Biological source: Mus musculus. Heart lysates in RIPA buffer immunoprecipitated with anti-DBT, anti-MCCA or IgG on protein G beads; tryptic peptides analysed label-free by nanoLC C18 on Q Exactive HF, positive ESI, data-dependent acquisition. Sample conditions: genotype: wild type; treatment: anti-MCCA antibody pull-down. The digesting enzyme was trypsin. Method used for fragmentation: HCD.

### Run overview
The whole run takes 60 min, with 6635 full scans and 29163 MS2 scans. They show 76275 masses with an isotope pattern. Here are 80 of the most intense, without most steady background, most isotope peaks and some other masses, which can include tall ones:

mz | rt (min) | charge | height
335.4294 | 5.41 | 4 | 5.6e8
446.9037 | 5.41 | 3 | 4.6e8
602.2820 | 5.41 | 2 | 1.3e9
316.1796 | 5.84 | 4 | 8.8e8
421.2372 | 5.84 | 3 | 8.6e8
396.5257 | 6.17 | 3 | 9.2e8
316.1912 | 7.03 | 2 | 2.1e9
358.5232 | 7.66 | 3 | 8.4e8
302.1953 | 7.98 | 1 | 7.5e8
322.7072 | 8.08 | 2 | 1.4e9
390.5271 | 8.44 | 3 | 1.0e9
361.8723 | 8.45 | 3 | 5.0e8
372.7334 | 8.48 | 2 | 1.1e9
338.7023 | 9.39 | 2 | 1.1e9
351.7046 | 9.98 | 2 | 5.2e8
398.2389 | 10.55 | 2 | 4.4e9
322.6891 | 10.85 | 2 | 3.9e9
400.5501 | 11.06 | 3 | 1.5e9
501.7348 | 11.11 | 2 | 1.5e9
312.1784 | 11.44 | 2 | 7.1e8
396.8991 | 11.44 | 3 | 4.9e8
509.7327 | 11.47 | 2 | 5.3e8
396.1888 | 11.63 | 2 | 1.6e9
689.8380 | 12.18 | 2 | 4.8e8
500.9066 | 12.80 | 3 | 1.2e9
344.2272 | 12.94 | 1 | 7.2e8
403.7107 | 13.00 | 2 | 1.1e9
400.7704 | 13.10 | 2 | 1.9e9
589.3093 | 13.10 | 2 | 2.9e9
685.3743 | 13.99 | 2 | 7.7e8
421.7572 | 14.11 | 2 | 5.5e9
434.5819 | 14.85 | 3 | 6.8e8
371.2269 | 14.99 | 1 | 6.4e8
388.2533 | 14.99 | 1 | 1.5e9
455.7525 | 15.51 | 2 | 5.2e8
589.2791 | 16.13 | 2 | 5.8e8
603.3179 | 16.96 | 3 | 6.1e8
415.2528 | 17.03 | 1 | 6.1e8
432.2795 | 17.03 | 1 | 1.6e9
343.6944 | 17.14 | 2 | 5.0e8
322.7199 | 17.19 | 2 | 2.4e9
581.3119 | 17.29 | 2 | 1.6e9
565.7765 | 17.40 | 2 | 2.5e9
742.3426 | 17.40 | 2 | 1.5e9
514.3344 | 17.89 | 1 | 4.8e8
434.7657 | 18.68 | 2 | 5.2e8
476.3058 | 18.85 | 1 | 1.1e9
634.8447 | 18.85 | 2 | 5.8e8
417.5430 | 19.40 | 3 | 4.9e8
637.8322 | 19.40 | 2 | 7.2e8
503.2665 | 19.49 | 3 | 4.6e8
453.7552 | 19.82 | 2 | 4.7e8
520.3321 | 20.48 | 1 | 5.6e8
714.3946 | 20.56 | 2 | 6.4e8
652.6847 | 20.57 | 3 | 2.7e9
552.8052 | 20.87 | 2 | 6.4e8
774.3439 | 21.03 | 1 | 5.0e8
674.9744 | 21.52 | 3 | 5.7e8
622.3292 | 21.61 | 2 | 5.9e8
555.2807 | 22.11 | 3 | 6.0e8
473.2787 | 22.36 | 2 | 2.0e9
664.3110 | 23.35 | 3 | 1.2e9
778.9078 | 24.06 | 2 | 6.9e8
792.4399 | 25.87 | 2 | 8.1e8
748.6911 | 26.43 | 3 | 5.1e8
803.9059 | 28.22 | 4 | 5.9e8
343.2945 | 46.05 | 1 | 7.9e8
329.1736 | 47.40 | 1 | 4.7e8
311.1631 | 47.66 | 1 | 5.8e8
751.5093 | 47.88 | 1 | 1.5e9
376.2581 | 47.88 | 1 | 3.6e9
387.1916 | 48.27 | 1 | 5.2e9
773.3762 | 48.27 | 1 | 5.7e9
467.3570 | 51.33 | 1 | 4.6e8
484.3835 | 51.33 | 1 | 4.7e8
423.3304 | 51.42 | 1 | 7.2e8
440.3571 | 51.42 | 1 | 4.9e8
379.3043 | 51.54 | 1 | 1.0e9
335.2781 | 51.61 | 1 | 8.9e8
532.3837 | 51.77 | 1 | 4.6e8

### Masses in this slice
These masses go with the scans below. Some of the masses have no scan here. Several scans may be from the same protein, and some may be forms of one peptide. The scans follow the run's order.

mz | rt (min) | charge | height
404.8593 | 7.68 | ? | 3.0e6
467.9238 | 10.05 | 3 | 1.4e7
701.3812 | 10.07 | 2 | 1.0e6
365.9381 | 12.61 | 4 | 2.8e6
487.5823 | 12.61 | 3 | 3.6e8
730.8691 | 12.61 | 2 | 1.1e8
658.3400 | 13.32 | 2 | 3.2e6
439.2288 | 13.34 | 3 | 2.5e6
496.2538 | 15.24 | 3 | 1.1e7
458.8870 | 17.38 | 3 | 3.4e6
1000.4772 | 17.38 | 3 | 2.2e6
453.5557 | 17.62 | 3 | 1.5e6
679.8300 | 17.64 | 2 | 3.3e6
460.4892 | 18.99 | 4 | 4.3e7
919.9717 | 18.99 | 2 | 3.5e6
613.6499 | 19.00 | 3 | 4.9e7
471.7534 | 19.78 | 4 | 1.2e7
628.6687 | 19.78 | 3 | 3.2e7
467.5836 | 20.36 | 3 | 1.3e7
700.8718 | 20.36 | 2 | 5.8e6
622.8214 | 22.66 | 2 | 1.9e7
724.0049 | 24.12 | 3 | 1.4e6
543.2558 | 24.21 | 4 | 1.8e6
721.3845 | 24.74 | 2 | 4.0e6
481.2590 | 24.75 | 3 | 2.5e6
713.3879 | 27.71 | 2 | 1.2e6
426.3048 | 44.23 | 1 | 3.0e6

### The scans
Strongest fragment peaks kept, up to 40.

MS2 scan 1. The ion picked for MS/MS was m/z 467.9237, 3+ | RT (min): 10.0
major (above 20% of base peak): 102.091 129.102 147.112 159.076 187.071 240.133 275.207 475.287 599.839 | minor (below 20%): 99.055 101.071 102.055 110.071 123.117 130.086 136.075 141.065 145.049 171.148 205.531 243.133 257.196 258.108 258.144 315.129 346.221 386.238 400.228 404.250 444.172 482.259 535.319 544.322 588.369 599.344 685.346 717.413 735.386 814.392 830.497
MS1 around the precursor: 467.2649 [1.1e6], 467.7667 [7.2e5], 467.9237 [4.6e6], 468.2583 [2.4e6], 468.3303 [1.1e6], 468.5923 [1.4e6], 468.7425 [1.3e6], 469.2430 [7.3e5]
Candidate: DAQEKLELAEKK (99%)
Protein: Tropomyosin alpha-1 chain (Tpm1, P58771) (or a close relative)
Peak labels:
| m/z | ion |
|---|---|
| 101.071 | imm. Q |
| 102.055 | imm. E |
| 129.102 | y1-H2O |
| 130.086 | y1-NH3 |
| 147.112 | y1 |
| 159.076 | a2 |
| 187.071 | b2 |
| 240.133 | EK-H2O internal |
| 243.133 | LE internal |
| 257.196 | y2-H2O |
| 258.108 | QE internal |
| 258.144 | EK internal |
| 275.207 | y2 |
| 315.129 | b3 |
| 386.238 | y3-H2O |
| 404.250 | y3 |
| 444.172 | b4 |
| 475.287 | y4 |
| 535.319 | y9-H2O(2+) |
| 544.322 | y9(2+) |
| 588.369 | y5 |
| 599.344 | y10-H2O(2+) |
| 599.839 | y10-NH3(2+) |
| 685.346 | b6 |
| 717.413 | y6 |
| 814.392 | b7 |
| 830.497 | y7 |

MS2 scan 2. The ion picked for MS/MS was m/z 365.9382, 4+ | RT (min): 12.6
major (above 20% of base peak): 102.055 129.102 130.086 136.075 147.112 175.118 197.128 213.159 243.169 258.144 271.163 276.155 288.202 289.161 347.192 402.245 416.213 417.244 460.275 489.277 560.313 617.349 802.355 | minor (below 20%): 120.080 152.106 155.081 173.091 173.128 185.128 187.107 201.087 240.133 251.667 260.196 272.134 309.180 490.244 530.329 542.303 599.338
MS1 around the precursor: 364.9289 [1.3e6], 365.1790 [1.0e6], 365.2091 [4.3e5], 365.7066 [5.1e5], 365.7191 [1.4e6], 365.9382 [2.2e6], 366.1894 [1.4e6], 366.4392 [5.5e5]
Candidate: KATDAEADVASLNR (99%)
Protein: Tropomyosin alpha-1 chain (Tpm1, P58771) (or a close relative)
Peak labels:
| m/z | ion |
|---|---|
| 102.055 | imm. E |
| 175.118 | y1 |
| 240.133 | VAS-H2O internal |
| 258.144 | VAS internal |
| 272.134 | y2-NH3 |
| 289.161 | y2 |
| 402.245 | y3 |
| 416.213 | b4 |
| 489.277 | y4 |
| 542.303 | y5-H2O |
| 560.313 | y5 |
| 802.355 | b8 |

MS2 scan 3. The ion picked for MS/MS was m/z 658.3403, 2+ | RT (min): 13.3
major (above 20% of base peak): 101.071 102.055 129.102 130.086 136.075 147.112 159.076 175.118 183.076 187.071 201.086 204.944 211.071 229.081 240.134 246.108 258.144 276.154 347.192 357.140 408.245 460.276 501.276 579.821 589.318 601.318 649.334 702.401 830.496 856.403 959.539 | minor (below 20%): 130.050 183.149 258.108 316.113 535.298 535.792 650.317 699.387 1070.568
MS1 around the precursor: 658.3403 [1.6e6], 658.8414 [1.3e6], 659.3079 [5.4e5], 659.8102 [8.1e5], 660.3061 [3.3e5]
Candidate: [Acetyl]-DAQEKLELAEK (85%)
Protein: Tropomyosin alpha-1 chain (Tpm1, P58771) (or a close relative)
Peak labels:
| m/z | ion |
|---|---|
| 101.071 | imm. Q |
| 102.055 | imm. E |
| 129.102 | y1-H2O |
| 130.050 | a1 |
| 130.086 | y1-NH3 |
| 147.112 | y1 |
| 201.086 | a2 |
| 211.071 | b2-H2O |
| 229.081 | b2 |
| 258.108 | QE internal |
| 258.144 | y2-H2O |
| 276.154 | y2 |
| 347.192 | y3 |
| 357.140 | b3 |
| 460.276 | y4 |
| 535.298 | y9-H2O(2+) |
| 535.792 | y9-NH3(2+) |
| 579.821 | y10(2+) |
| 589.318 | y5 |
| 649.334 | precursor-H2O(2+) |
| 702.401 | y6 |
| 830.496 | y7 |
| 856.403 | b7 |
| 959.539 | y8 |
| 1070.568 | y9-NH3 |

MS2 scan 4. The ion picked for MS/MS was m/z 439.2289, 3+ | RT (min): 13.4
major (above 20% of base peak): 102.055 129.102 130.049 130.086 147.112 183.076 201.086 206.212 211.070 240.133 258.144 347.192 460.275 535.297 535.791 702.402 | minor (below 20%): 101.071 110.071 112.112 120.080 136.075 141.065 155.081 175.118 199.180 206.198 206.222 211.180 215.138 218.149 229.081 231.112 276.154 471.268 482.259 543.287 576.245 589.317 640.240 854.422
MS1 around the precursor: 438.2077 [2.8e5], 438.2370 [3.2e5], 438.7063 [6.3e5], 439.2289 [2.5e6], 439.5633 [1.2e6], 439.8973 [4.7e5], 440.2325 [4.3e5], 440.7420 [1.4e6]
The same neutral mass as scan 3, at another charge and at about the same time. The peaks in common include scan 3's b2, y1, y2, y3, y4, y5 and y6.
Candidate: [Acetyl]-DAQEKLELAEK (85%)
Protein: Tropomyosin alpha-1 chain (Tpm1, P58771) (or a close relative)
Peak labels:
| m/z | ion |
|---|---|
| 101.071 | imm. Q |
| 102.055 | imm. E |
| 129.102 | y1-H2O |
| 130.049 | a1 |
| 130.086 | y1-NH3 |
| 147.112 | y1 |
| 201.086 | a2 |
| 211.070 | b2-H2O |
| 229.081 | b2 |
| 258.144 | y2-H2O |
| 276.154 | y2 |
| 347.192 | y3 |
| 460.275 | y4 |
| 471.268 | y8-H2O(2+) |
| 535.297 | y9-H2O(2+) |
| 535.791 | y9-NH3(2+) |
| 589.317 | y5 |
| 702.402 | y6 |

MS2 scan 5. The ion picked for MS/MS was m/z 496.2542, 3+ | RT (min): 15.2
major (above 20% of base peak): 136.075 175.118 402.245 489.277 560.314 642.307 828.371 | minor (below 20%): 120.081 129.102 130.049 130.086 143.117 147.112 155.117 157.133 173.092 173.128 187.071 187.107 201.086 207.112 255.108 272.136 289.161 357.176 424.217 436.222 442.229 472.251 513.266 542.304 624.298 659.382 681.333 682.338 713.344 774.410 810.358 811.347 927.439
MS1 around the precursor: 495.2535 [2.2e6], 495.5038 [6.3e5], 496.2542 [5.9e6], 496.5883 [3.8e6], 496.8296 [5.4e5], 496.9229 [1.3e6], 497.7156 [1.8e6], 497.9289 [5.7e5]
Relative to scan 2, the neutral mass is about 26.02 Da heavier. Recurring here: that scan's y1, y2, y3, y4 and y5. Moved by the same mass: that scan's b4 to 442.229, b8 to 828.371.
Candidate: [Delta:H(2)C(2)]-KATDAEADVASLNR (85%)
Protein: Tropomyosin alpha-1 chain (Tpm1, P58771) (or a close relative)
Peak labels:
| m/z | ion |
|---|---|
| 155.117 | b1 |
| 173.092 | AT internal |
| 175.118 | y1 |
| 187.071 | DA internal |
| 201.086 | AE internal |
| 272.136 | y2-NH3 |
| 289.161 | y2 |
| 357.176 | b7(2+) |
| 402.245 | y3 |
| 424.217 | b4-H2O |
| 442.229 | b4 |
| 472.251 | y4-NH3 |
| 489.277 | y4 |
| 513.266 | b5 |
| 542.304 | y5-H2O |
| 560.314 | y5 |
| 624.298 | b6-H2O |
| 642.307 | b6 |
| 659.382 | y6 |
| 713.344 | b7 |
| 774.410 | y7 |
| 810.358 | b8-H2O |
| 811.347 | b8-NH3 |
| 828.371 | b8 |
| 927.439 | b9 |

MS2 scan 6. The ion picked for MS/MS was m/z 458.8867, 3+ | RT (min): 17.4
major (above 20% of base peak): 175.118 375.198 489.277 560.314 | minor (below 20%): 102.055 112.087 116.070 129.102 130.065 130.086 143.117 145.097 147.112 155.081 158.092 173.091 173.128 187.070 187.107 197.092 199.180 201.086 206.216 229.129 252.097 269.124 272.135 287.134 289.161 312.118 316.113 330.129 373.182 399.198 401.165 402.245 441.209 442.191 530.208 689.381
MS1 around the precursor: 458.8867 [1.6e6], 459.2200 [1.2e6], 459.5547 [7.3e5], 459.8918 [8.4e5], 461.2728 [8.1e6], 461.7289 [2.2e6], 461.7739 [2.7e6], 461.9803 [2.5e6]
Compared with scan 2, this peptide measures about 86.09 Da lighter. Shared peaks include that scan's y1, y2, y3, y4 and y5. Shifted by that mass: scan 2's b4 to 330.129 (b3 here).
Candidate: [Acetyl]-ATDAEADVASLNR (80%)
Protein: Tropomyosin alpha-1 chain (Tpm1, P58771) (or a close relative), if the peptide is right
Peak labels:
| m/z | ion |
|---|---|
| 102.055 | imm. E |
| 112.087 | imm. R-NH3 |
| 158.092 | y1-NH3 |
| 175.118 | y1 |
| 187.107 | a2 |
| 197.092 | b2-H2O |
| 272.135 | y2-NH3 |
| 289.161 | y2 |
| 312.118 | b3-H2O |
| 316.113 | DAE internal |
| 330.129 | b3 |
| 401.165 | b4 |
| 402.245 | y3 |
| 489.277 | y4 |
| 530.208 | b5 |
| 560.314 | y5 |

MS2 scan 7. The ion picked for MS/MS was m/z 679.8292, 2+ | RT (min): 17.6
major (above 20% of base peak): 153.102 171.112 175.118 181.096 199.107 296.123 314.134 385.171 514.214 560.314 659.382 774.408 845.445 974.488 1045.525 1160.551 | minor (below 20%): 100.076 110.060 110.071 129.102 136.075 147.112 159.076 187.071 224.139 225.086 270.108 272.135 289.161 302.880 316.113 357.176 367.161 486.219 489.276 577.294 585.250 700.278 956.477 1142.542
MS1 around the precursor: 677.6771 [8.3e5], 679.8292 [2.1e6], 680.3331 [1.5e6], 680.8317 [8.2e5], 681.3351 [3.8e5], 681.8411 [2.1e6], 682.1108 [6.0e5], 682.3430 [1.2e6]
Against scan 5, this peptide measures about 128.10 Da lighter. The peaks in common include scan 5's y1, y2, y4, y5, y6 and y7. Shifted by that mass: that scan's b4 to 314.134 (b3 here), b5 to 385.171 (b4 here), b6 to 514.214 (b5 here), b7 to 585.250 (b6 here), b8 to 700.278 (b7 here).
Candidate: [Delta:H(2)C(2)]-ATDAEADVASLNR (85%)
Protein: Tropomyosin alpha-1 chain (Tpm1, P58771) (or a close relative)
Peak labels:
| m/z | ion |
|---|---|
| 159.076 | AS internal |
| 171.112 | a2 |
| 175.118 | y1 |
| 181.096 | b2-H2O |
| 187.071 | DA internal |
| 199.107 | b2 |
| 272.135 | y2-NH3 |
| 289.161 | y2 |
| 296.123 | b3-H2O |
| 314.134 | b3 |
| 316.113 | DAE internal |
| 357.176 | a4 |
| 367.161 | b4-H2O |
| 385.171 | b4 |
| 486.219 | a5 |
| 489.276 | y4 |
| 514.214 | b5 |
| 560.314 | y5 |
| 585.250 | b6 |
| 659.382 | y6 |
| 700.278 | b7 |
| 774.408 | y7 |
| 845.445 | y8 |
| 956.477 | y9-H2O |
| 974.488 | y9 |
| 1045.525 | y10 |
| 1142.542 | y11-H2O |
| 1160.551 | y11 |

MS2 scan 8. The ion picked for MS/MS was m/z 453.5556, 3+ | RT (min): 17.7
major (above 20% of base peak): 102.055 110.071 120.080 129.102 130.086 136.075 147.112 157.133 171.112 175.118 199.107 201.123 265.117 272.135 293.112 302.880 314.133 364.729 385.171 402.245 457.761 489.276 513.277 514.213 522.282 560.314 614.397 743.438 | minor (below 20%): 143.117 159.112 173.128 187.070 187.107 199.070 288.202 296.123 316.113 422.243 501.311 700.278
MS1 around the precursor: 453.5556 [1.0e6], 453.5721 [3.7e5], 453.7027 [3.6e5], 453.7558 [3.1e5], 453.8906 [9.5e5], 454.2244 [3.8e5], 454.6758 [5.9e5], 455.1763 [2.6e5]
Same neutral mass as scan 7, in a different charge state and at about the same time. Recurring here: that scan's b2, b3, b4, b5, b7, y1, y4 and y5.
Candidate: [Delta:H(2)C(2)]-ATDAEADVASLNR (90%)
Protein: Tropomyosin alpha-1 chain (Tpm1, P58771) (or a close relative)
Peak labels:
| m/z | ion |
|---|---|
| 102.055 | imm. E |
| 171.112 | a2 |
| 175.118 | y1 |
| 199.107 | b2 |
| 272.135 | y2-NH3 |
| 296.123 | b3-H2O |
| 314.133 | b3 |
| 316.113 | DAE internal |
| 385.171 | b4 |
| 402.245 | y3 |
| 489.276 | y4 |
| 514.213 | b5 |
| 560.314 | y5 |
| 700.278 | b7 |

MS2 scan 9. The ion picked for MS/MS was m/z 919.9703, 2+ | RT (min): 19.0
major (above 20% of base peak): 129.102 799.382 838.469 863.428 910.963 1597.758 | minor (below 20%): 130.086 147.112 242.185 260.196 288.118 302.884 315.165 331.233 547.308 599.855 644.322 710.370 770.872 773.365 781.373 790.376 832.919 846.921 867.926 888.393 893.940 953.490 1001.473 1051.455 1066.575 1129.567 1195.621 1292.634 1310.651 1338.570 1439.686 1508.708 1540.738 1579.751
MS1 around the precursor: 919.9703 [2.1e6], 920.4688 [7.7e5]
Candidate: LKGTEDELDKYSEALK (99%)
Protein: Tropomyosin alpha-1 chain (Tpm1, P58771) (or a close relative)
Peak labels:
| m/z | ion |
|---|---|
| 129.102 | y1-H2O |
| 130.086 | y1-NH3 |
| 147.112 | y1 |
| 242.185 | b2 |
| 260.196 | y2 |
| 288.118 | GTE internal |
| 331.233 | y3 |
| 547.308 | y5 |
| 644.322 | b6 |
| 710.370 | y6 |
| 770.872 | y13(2+) |
| 773.365 | b7 |
| 781.373 | b14-H2O(2+) |
| 790.376 | b14(2+) |
| 799.382 | y14(2+) |
| 838.469 | y7 |
| 846.921 | b15(2+) |
| 863.428 | y15(2+) |
| 910.963 | precursor-H2O(2+) |
| 953.490 | y8 |
| 1001.473 | b9 |
| 1066.575 | y9 |
| 1129.567 | b10 |
| 1195.621 | y10 |
| 1292.634 | b11 |
| 1310.651 | y11 |
| 1439.686 | y12 |
| 1508.708 | b13 |
| 1540.738 | y13 |
| 1579.751 | b14 |
| 1597.758 | y14 |

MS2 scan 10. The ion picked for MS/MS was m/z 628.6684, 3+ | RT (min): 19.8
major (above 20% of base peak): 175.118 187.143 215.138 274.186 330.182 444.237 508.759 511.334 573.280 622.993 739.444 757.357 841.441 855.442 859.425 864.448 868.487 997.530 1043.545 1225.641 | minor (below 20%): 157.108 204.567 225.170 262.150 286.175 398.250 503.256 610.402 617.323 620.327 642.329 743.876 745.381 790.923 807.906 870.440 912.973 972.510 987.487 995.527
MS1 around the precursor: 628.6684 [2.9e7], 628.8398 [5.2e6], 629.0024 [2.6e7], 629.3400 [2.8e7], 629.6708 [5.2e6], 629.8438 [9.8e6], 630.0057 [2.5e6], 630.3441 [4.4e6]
Candidate: RIQLVEEELDRAQER (99%)
Protein: Tropomyosin alpha-1 chain (Tpm1, P58771) (or a close relative)
Peak labels:
| m/z | ion |
|---|---|
| 157.108 | y1-H2O |
| 175.118 | y1 |
| 330.182 | y5(2+) |
| 398.250 | b3 |
| 444.237 | y7(2+) |
| 503.256 | y4 |
| 508.759 | y8(2+) |
| 511.334 | b4 |
| 573.280 | y9(2+) |
| 610.402 | b5 |
| 622.993 | precursor-NH3(3+) |
| 642.329 | y5-NH3 |
| 739.444 | b6 |
| 743.876 | y12(2+) |
| 757.357 | y6-NH3 |
| 790.923 | b13(2+) |
| 807.906 | y13(2+) |
| 855.442 | b14(2+) |
| 864.448 | y14(2+) |
| 868.487 | b7 |
| 870.440 | y7-NH3 |
| 997.530 | b8 |
| 1225.641 | b10 |

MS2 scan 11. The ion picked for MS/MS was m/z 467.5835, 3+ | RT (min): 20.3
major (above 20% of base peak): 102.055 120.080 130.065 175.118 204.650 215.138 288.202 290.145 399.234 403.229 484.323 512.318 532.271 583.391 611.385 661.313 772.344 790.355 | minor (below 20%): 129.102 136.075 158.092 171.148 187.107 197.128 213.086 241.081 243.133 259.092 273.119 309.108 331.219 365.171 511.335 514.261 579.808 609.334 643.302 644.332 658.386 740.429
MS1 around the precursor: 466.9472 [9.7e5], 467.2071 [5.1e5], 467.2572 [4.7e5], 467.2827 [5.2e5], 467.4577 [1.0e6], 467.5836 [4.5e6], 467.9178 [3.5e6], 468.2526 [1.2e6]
Candidate: RIQ[Deamidated]LVEEELDR (98%)
Protein: Tropomyosin alpha-1 chain (Tpm1, P58771) (or a close relative)
Peak labels:
| m/z | ion |
|---|---|
| 102.055 | imm. E |
| 158.092 | y1-NH3 |
| 175.118 | y1 |
| 215.138 | IQ[Deamidated]-CO internal |
| 241.081 | EE-H2O internal |
| 243.133 | IQ[Deamidated] internal |
| 259.092 | EE internal |
| 273.119 | y2-NH3 |
| 290.145 | y2 |
| 399.234 | b3 |
| 403.229 | y3 |
| 484.323 | a4 |
| 512.318 | b4 |
| 514.261 | y4-H2O |
| 532.271 | y4 |
| 583.391 | a5 |
| 611.385 | b5 |
| 643.302 | y5-H2O |
| 661.313 | y5 |
| 740.429 | b6 |
| 772.344 | y6-H2O |
| 790.355 | y6 |

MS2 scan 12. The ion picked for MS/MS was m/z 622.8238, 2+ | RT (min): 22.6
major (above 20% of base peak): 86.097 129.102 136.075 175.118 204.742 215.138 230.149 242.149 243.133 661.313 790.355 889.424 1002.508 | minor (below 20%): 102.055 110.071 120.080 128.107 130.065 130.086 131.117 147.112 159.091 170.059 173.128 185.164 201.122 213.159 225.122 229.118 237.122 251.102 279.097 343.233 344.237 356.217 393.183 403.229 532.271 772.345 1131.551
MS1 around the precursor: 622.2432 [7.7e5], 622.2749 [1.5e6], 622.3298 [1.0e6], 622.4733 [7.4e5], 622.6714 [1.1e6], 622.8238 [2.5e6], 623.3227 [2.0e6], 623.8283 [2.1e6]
Compared with scan 11, the neutral mass is about 156.10 Da lighter. Shared peaks include that scan's y1, y3, y4, y5 and y6. Moved by the same mass: scan 11's b3 to 243.133 (b2 here), b4 to 356.217 (b3 here).
Candidate: IQ[Deamidated]LVEEELDR (99%)
Protein: Tropomyosin alpha-1 chain (Tpm1, P58771) (or a close relative)
Peak labels:
| m/z | ion |
|---|---|
| 86.097 | imm. L/I |
| 102.055 | imm. E |
| 175.118 | y1 |
| 185.164 | LV-CO internal |
| 201.122 | VE-CO internal |
| 213.159 | LV internal |
| 215.138 | a2 |
| 225.122 | b2-H2O |
| 229.118 | VE internal |
| 243.133 | b2 |
| 356.217 | b3 |
| 403.229 | y3 |
| 532.271 | y4 |
| 661.313 | y5 |
| 772.345 | y6-H2O |
| 790.355 | y6 |
| 889.424 | y7 |
| 1002.508 | y8 |
| 1131.551 | y9 |

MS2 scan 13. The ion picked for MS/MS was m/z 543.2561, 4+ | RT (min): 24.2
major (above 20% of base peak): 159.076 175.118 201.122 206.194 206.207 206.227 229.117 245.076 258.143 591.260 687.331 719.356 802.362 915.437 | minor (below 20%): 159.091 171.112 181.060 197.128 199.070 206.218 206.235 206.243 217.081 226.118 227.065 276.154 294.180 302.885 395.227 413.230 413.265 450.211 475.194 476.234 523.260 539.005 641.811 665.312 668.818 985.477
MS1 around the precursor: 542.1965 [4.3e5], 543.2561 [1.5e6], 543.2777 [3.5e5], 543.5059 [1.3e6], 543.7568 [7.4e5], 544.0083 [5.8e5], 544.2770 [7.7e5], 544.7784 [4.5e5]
Candidate: GTEDELDKYSEALKDAQ[Deamidated]EK (90%)
Protein: Tropomyosin alpha-1 chain (Tpm1, P58771) (or a close relative)
Peak labels:
| m/z | ion |
|---|---|
| 159.076 | b2 |
| 258.143 | y2-H2O |
| 276.154 | y2 |
| 476.234 | y4 |
| 591.260 | y5 |
| 641.811 | y11(2+) |
| 719.356 | y6 |

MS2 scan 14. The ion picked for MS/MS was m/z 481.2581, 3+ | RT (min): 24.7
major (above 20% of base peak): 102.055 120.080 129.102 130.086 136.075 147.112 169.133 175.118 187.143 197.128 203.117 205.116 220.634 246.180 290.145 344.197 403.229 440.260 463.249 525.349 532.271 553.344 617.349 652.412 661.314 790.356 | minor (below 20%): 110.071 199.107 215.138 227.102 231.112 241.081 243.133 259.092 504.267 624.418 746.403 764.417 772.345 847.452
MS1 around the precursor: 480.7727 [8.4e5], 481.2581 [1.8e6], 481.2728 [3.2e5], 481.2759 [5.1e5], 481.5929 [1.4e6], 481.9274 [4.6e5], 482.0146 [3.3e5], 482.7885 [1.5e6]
Compared with scan 11, the neutral mass is about 41.02 Da heavier. The peaks in common include that scan's y1, y2, y3, y4, y5 and y6. Shifted by that mass: that scan's b3 to 440.260, b4 to 553.344, b5 to 652.412.
Candidate: [Acetyl]-RIQLVEEELDR (85%)
Protein: Tropomyosin alpha-1 chain (Tpm1, P58771) (or a close relative)
Peak labels:
| m/z | ion |
|---|---|
| 102.055 | imm. E |
| 175.118 | y1 |
| 220.634 | b3(2+) |
| 290.145 | y2 |
| 403.229 | y3 |
| 440.260 | b3 |
| 525.349 | a4 |
| 532.271 | y4 |
| 553.344 | b4 |
| 624.418 | a5 |
| 652.412 | b5 |
| 661.314 | y5 |
| 772.345 | y6-H2O |
| 790.356 | y6 |

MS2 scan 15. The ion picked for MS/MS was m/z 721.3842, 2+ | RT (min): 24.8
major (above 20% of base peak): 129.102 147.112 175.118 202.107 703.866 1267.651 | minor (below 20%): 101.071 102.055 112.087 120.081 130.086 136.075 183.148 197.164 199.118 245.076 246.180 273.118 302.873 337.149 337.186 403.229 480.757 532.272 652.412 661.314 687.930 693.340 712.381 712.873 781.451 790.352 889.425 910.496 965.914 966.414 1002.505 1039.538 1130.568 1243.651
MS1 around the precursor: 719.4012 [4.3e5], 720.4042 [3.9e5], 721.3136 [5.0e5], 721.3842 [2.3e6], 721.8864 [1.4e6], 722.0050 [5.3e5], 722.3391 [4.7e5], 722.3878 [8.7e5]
Same neutral mass as scan 14, at another charge and at about the same time. Recurring here: scan 14's b5, y1, y3, y4, y5 and y6.
Candidate: [Acetyl]-RIQLVEEELDR (85%)
Protein: Tropomyosin alpha-1 chain (Tpm1, P58771) (or a close relative)
Peak labels:
| m/z | ion |
|---|---|
| 101.071 | imm. Q |
| 102.055 | imm. E |
| 112.087 | imm. R-NH3 |
| 175.118 | y1 |
| 199.118 | b1 |
| 273.118 | y2-NH3 |
| 403.229 | y3 |
| 532.272 | y4 |
| 652.412 | b5 |
| 661.314 | y5 |
| 712.381 | precursor-H2O(2+) |
| 712.873 | precursor-NH3(2+) |
| 781.451 | b6 |
| 790.352 | y6 |
| 889.425 | y7 |
| 910.496 | b7 |
| 1002.505 | y8 |
| 1039.538 | b8 |
| 1130.568 | y9 |
| 1243.651 | y10 |
| 1267.651 | b10 |

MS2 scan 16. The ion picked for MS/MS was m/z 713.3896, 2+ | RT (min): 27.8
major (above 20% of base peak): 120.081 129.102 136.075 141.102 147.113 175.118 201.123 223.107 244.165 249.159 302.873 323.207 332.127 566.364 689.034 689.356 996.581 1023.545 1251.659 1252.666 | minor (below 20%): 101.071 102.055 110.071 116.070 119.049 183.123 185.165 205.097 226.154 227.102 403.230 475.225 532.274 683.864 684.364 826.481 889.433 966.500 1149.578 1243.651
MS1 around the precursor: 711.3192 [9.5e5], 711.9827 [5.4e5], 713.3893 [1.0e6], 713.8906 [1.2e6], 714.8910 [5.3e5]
Compared with scan 14, this peptide measures about 15.99 Da lighter. Shared peaks include scan 14's y1, y3 and y4.
Candidate: [Delta:H(2)C(2)]-RIQLVEEELDR (85%)
Protein: Tropomyosin alpha-1 chain (Tpm1, P58771) (or a close relative)
Peak labels:
| m/z | ion |
|---|---|
| 101.071 | imm. Q |
| 102.055 | imm. E |
| 175.118 | y1 |
| 183.123 | b1 |
| 403.230 | y3 |
| 532.274 | y4 |
| 889.433 | y7 |
| 1023.545 | b8 |
| 1243.651 | y10 |
| 1251.659 | b10 |
| 1252.666 | b10 13C |

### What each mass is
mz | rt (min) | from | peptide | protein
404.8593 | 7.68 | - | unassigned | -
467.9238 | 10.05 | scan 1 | DAQEKLELAEKK | Tpm1 (or a close relative)
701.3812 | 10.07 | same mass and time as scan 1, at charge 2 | DAQEKLELAEKK | Tpm1 (or a close relative)
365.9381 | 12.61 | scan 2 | KATDAEADVASLNR | Tpm1 (or a close relative)
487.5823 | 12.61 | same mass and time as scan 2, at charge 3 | KATDAEADVASLNR | Tpm1 (or a close relative)
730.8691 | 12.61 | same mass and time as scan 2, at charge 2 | KATDAEADVASLNR | Tpm1 (or a close relative)
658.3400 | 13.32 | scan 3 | [Acetyl]-DAQEKLELAEK | Tpm1 (or a close relative)
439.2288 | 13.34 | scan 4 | [Acetyl]-DAQEKLELAEK | Tpm1 (or a close relative)
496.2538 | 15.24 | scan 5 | [Delta:H(2)C(2)]-KATDAEADVASLNR | Tpm1 (or a close relative)
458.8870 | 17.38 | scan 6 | [Acetyl]-ATDAEADVASLNR (uncertain) | Tpm1 (or a close relative), if the peptide is right
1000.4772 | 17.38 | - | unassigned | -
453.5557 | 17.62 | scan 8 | [Delta:H(2)C(2)]-ATDAEADVASLNR | Tpm1 (or a close relative)
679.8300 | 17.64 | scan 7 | [Delta:H(2)C(2)]-ATDAEADVASLNR | Tpm1 (or a close relative)
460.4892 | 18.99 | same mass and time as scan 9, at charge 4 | LKGTEDELDKYSEALK | Tpm1 (or a close relative)
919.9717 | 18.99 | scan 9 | LKGTEDELDKYSEALK | Tpm1 (or a close relative)
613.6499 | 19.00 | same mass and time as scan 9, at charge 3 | LKGTEDELDKYSEALK | Tpm1 (or a close relative)
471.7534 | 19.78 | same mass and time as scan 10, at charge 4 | RIQLVEEELDRAQER | Tpm1 (or a close relative)
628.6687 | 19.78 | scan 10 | RIQLVEEELDRAQER | Tpm1 (or a close relative)
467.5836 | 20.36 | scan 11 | RIQ[Deamidated]LVEEELDR | Tpm1 (or a close relative)
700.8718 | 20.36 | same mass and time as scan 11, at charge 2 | RIQ[Deamidated]LVEEELDR | Tpm1 (or a close relative)
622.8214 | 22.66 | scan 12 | IQ[Deamidated]LVEEELDR | Tpm1 (or a close relative)
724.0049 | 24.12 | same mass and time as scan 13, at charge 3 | GTEDELDKYSEALKDAQ[Deamidated]EK | Tpm1 (or a close relative)
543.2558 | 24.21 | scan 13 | GTEDELDKYSEALKDAQ[Deamidated]EK | Tpm1 (or a close relative)
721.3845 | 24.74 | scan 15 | [Acetyl]-RIQLVEEELDR | Tpm1 (or a close relative)
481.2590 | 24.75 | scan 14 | [Acetyl]-RIQLVEEELDR | Tpm1 (or a close relative)
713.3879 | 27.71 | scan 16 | [Delta:H(2)C(2)]-RIQLVEEELDR | Tpm1 (or a close relative)
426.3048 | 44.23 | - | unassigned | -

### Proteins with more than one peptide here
- Scans 1, 2, 3, 4, 5, 7, 8, 9, 10, 11, 12, 13, 14, 15 and 16: 9 peptides of Tropomyosin alpha-1 chain (Tpm1, P58771). These scans cover residues 50-105 of its 284 residues. Each could also come from a close relative. Scan 6 may belong here too.